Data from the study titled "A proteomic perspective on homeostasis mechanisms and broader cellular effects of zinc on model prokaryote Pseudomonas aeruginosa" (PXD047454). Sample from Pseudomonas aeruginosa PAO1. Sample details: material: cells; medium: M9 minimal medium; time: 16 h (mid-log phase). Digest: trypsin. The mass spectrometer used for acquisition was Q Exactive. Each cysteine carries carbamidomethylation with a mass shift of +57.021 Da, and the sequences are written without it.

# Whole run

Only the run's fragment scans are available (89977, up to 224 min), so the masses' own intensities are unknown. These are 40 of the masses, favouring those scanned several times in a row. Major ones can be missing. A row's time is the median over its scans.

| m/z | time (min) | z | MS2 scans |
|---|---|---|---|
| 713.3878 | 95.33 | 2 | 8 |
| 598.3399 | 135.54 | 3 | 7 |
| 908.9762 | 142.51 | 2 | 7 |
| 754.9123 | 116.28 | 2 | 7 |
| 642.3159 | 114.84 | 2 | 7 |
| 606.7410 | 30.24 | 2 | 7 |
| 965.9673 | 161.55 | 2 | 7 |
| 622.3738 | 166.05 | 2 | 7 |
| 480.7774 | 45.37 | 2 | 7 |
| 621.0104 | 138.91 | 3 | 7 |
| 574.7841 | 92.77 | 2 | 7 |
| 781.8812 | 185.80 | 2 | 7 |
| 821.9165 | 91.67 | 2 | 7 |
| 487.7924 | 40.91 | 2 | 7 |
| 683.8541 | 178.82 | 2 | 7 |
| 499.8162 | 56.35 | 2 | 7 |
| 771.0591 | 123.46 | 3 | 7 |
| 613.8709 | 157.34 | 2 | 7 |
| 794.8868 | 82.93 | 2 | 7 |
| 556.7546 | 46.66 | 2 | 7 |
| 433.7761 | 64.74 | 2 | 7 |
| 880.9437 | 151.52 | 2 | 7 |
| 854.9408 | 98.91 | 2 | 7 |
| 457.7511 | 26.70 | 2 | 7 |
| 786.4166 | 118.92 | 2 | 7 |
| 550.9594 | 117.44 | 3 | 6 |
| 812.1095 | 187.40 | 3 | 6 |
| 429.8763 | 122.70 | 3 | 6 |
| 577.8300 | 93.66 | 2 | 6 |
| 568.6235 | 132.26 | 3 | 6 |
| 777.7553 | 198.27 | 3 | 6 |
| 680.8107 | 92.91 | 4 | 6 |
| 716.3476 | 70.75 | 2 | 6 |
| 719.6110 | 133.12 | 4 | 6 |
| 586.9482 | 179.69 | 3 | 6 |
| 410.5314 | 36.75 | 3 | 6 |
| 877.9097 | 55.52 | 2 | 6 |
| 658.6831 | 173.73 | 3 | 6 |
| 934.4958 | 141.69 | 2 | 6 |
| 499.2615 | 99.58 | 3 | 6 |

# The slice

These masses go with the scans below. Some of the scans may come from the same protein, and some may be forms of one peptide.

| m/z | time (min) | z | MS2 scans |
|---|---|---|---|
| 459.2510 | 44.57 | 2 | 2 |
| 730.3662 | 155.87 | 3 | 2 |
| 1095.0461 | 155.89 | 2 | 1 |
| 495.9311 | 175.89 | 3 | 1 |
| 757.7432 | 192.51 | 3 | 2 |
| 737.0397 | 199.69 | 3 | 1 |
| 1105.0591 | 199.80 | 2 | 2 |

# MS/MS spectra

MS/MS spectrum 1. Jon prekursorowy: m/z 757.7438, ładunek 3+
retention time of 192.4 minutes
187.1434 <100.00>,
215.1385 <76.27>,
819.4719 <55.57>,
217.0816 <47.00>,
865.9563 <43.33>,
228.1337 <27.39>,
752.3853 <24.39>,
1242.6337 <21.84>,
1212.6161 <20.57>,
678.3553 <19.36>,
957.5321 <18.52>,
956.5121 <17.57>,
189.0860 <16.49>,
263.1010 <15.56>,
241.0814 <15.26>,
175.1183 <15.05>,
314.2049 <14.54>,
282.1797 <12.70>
Assignments:
y1 175.1183
a2 187.1434
b2 215.1385
VQ internal 228.1337
FD internal 263.1010
b3 314.2049
y12^2 678.3553
y7 819.4719
y11 1242.6337
Proposed peptide: TLVQVFDLLGNDHPLVTAYR (0.90)

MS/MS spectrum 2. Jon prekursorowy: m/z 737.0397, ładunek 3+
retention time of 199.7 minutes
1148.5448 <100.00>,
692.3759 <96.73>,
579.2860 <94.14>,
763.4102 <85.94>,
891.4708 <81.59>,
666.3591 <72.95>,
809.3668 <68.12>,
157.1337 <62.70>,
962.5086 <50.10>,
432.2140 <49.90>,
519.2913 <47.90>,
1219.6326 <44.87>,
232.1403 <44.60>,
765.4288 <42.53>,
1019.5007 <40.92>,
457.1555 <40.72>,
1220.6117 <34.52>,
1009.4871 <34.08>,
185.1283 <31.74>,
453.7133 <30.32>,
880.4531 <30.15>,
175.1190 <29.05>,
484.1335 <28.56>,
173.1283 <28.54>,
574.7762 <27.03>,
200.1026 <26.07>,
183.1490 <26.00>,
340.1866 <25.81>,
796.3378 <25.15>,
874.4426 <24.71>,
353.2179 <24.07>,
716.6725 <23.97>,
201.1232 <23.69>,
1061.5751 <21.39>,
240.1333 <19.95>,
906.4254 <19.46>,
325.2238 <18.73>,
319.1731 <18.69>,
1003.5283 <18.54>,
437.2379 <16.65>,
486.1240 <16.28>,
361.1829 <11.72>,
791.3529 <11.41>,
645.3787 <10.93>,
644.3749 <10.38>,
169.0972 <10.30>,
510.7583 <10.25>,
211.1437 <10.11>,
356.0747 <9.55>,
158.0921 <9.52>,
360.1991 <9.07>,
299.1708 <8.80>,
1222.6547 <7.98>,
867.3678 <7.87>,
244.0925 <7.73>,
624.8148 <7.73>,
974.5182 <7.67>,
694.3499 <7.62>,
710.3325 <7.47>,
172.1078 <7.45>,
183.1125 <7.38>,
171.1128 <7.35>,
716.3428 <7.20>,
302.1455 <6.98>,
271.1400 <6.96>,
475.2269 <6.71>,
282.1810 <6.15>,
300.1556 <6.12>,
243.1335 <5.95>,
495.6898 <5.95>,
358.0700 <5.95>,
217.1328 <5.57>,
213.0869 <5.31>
Assignments:
AL-CO internal 157.1337
y1-NH3 158.0921
b2 169.0972
VA internal 171.1128
AQ-CO internal 172.1078
y1 175.1190
LP-CO internal 183.1490
AL internal 185.1283
AQ internal 200.1026
LP internal 211.1437
PD internal 213.0869
y2 232.1403
b3 240.1333
LE internal 243.1335
AQA internal 271.1400
PAL internal 282.1810
VAQ internal 299.1708
EVA internal 300.1556
a4 325.2238
PLE internal 340.1866
b4 353.2179
y3 361.1829
y4 432.2140
y8-H2O^2 437.2379
PDED internal 457.1555
y5 579.2860
y6 692.3759
b7 694.3499
y7 763.4102
b8-H2O 791.3529
b8 809.3668
y8-NH3 874.4426
y8 891.4708
b9 906.4254
y9 962.5086
b10 1019.5007
y10 1061.5751
b11 1148.5448
Proposed peptide: APALPDEDPLEVAQALFAEGR (0.99)

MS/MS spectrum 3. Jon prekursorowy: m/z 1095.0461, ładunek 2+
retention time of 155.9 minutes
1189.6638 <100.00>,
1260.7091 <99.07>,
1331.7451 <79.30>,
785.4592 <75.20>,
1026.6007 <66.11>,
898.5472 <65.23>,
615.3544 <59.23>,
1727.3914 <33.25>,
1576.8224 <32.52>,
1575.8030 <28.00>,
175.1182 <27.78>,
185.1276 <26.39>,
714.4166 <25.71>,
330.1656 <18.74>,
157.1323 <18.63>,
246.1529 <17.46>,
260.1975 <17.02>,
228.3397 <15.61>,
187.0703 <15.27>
Assignments:
a2 157.1323
y1 175.1182
b2 185.1276
AD internal 187.0703
y2 246.1529
y5 615.3544
y6 714.4166
y7 785.4592
y8 898.5472
y9 1026.6007
y10 1189.6638
y11 1260.7091
y12 1331.7451
y14 1575.8030
Proposed peptide: LAADAGDDEAAYQLAVQQLAR (0.99)

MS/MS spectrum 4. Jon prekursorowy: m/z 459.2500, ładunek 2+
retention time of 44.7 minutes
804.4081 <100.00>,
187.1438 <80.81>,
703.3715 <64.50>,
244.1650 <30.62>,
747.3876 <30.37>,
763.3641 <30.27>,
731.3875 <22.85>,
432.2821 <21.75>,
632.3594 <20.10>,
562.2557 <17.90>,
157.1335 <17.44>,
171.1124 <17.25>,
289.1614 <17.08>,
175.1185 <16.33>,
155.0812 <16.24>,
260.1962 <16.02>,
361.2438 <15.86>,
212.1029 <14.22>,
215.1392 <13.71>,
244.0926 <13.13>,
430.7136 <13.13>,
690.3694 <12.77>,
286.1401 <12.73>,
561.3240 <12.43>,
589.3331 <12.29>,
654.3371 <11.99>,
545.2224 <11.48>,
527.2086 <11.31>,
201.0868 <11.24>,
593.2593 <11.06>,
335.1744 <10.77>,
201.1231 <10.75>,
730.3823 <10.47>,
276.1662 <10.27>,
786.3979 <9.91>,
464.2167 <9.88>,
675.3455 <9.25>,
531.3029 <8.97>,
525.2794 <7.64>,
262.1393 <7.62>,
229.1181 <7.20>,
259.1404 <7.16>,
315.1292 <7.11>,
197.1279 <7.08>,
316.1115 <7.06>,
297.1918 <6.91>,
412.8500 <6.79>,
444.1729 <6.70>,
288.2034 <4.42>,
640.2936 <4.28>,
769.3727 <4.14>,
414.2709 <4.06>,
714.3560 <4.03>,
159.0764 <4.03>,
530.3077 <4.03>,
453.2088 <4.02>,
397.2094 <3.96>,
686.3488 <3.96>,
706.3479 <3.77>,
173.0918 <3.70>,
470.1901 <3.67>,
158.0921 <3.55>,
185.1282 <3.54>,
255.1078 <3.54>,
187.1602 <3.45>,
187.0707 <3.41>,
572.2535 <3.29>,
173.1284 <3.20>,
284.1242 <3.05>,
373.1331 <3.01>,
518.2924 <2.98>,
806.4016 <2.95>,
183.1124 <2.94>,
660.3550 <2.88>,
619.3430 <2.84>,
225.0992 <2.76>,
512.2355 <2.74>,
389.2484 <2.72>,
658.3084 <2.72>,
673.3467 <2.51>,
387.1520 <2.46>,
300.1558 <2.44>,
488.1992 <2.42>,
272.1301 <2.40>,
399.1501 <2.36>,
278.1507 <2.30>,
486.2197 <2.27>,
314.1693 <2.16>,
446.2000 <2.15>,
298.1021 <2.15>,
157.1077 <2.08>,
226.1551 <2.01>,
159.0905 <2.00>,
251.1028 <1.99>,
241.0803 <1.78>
Assignments:
b2 171.1124
GDA internal 244.0926
y2 260.1962
b3 286.1401
DAE-H2O internal 298.1021
DAE internal 316.1115
y3 361.2438
GDAE internal 373.1331
DAEA internal 387.1520
y4-H2O 414.2709
y4 432.2821
b5 486.2197
y5 561.3240
y6 632.3594
b7-H2O 640.2936
b7 658.3084
y7 747.3876
y8-H2O 786.3979
y8 804.4081
Proposed peptide: IGDAEATLK (0.99)
Probable second peptide in the scan: GPGLEEGMK (2+), giving b2 155.0812, b3 212.1029, y2 278.1507, y3 335.1744, y4 464.2167, y5 593.2593, y6 706.3479, y7 763.3641

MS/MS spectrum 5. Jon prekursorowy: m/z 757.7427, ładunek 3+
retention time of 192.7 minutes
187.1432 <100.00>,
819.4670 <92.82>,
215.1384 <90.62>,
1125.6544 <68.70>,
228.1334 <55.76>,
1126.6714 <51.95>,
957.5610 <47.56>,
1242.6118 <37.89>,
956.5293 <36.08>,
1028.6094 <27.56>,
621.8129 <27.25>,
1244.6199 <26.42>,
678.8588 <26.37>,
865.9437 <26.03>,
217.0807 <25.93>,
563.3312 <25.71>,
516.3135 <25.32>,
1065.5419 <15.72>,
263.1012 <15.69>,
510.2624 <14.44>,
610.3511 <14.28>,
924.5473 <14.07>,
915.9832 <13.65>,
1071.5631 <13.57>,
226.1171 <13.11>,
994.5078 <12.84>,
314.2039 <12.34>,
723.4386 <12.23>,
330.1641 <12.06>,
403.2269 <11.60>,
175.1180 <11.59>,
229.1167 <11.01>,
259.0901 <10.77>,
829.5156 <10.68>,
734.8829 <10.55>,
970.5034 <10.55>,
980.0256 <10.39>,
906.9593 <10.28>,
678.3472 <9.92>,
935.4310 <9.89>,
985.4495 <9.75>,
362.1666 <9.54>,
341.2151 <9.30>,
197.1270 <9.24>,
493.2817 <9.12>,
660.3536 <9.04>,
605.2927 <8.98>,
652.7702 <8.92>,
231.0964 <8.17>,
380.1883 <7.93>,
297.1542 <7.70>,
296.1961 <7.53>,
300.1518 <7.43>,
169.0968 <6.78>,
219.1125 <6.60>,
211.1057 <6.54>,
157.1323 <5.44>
Same precursor as scan 1 and at about the same time. The peaks in common include scan 1's b2, b3, y1, y7, y11 and y12^2.
Assignments:
y1 175.1180
a2 187.1432
b2-H2O 197.1270
b2 215.1384
VQ internal 228.1334
DL internal 229.1167
FD internal 263.1012
b3-H2O 296.1961
b3 314.2039
LVQ internal 341.2151
VFD internal 362.1666
y4 510.2624
y11^2 621.8129
y12^2 678.3472
y13^2 734.8829
y7 819.4670
y15^2 865.9437
y16-NH3^2 906.9593
y8 956.5293
y17-H2O^2 970.5034
y9 1071.5631
y11 1242.6118
Proposed peptide: TLVQVFDLLGNDHPLVTAYR (0.99)

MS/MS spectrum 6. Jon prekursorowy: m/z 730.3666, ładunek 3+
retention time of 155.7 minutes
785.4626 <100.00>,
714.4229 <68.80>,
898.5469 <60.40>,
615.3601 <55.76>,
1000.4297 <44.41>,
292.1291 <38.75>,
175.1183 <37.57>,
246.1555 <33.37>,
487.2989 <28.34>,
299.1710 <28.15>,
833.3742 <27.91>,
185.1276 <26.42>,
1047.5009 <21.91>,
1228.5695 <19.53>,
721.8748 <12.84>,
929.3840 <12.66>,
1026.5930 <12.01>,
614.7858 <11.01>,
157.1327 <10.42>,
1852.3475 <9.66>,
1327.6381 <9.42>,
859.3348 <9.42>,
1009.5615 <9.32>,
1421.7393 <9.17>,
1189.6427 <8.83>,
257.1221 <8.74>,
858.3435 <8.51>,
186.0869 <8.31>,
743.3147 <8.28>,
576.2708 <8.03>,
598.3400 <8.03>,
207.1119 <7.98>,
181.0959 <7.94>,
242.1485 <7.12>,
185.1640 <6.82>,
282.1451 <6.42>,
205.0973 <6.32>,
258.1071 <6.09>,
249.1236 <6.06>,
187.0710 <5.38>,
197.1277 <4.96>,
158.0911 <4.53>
The same neutral mass as scan 3, at another charge and at about the same time. The peaks in common include that scan's b2, y1, y2, y5, y6, y7, y8 and y9.
Assignments:
a2 157.1327
y1-NH3 158.0911
y1 175.1183
b2 185.1276
AD internal 187.0710
QL internal 242.1485
y2 246.1555
QQ internal 257.1221
AAD internal 258.1071
YQ internal 292.1291
AVQ internal 299.1710
y4 487.2989
y5 615.3601
y6 714.4229
y7 785.4626
b9 858.3435
y8 898.5469
b10 929.3840
b11 1000.4297
y9 1026.5930
Proposed peptide: LAADAGDDEAAYQLAVQQLAR (0.99)

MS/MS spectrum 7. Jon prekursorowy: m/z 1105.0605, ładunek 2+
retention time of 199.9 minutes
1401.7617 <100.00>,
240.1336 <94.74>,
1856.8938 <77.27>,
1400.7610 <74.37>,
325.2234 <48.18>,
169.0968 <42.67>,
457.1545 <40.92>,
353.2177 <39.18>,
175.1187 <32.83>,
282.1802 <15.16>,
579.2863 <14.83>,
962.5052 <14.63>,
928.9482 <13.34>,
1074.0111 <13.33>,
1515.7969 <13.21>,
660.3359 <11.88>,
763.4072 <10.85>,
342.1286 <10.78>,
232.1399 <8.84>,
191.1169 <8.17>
The same neutral mass as scan 2, at another charge and at about the same time. Recurring here: that scan's b2, b3, b4, y1, y2, y5, y7 and y9.
Assignments:
b2 169.0968
y1 175.1187
y2 232.1399
b3 240.1336
PAL internal 282.1802
a4 325.2234
PDE internal 342.1286
b4 353.2177
PDED internal 457.1545
y5 579.2863
y7 763.4072
y17^2 928.9482
y9 962.5052
y13 1400.7610
y13 iso1 1401.7617
y17 1856.8938
Proposed peptide: APALPDEDPLEVAQALFAEGR (0.99)

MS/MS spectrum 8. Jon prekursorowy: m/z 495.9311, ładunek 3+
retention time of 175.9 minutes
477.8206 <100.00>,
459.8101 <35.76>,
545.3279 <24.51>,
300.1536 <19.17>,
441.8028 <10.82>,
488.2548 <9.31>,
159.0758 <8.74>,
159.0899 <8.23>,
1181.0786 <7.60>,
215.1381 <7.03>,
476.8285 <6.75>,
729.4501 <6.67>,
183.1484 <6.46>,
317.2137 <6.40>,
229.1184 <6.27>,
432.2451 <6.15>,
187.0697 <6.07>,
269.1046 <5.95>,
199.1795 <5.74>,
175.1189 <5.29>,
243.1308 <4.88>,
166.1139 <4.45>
Assignments:
a2 159.0758
b2 187.0697
b3 300.1536
y3 317.2137
y4 432.2451
y5 545.3279
y7 729.4501
Proposed peptide: GELEEAQAILDAVK (0.90)

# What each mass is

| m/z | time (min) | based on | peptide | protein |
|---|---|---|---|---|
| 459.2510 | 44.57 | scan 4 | IGDAEATLK | Thioredoxin (Q9HWW7) |
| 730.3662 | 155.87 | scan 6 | LAADAGDDEAAYQLAVQQLAR | Thioredoxin (Q9HWW7) |
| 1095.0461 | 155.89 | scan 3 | LAADAGDDEAAYQLAVQQLAR | Thioredoxin (Q9HWW7) |
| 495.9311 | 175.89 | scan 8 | GELEEAQAILDAVK | Thioredoxin (Q9HWW7) |
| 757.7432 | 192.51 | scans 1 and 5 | TLVQVFDLLGNDHPLVTAYR | Thioredoxin (Q9HWW7) |
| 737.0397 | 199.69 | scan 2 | APALPDEDPLEVAQALFAEGR | Thioredoxin (Q9HWW7) |
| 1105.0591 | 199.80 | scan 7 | APALPDEDPLEVAQALFAEGR | Thioredoxin (Q9HWW7) |

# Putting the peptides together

- Scans 1, 2, 3, 4, 5, 6, 7 and 8: 5 peptides of Thioredoxin (PA4061, Q9HWW7). These scans cover residues 114-143, 167-180, 214-234 and 262-281 of its 289 residues.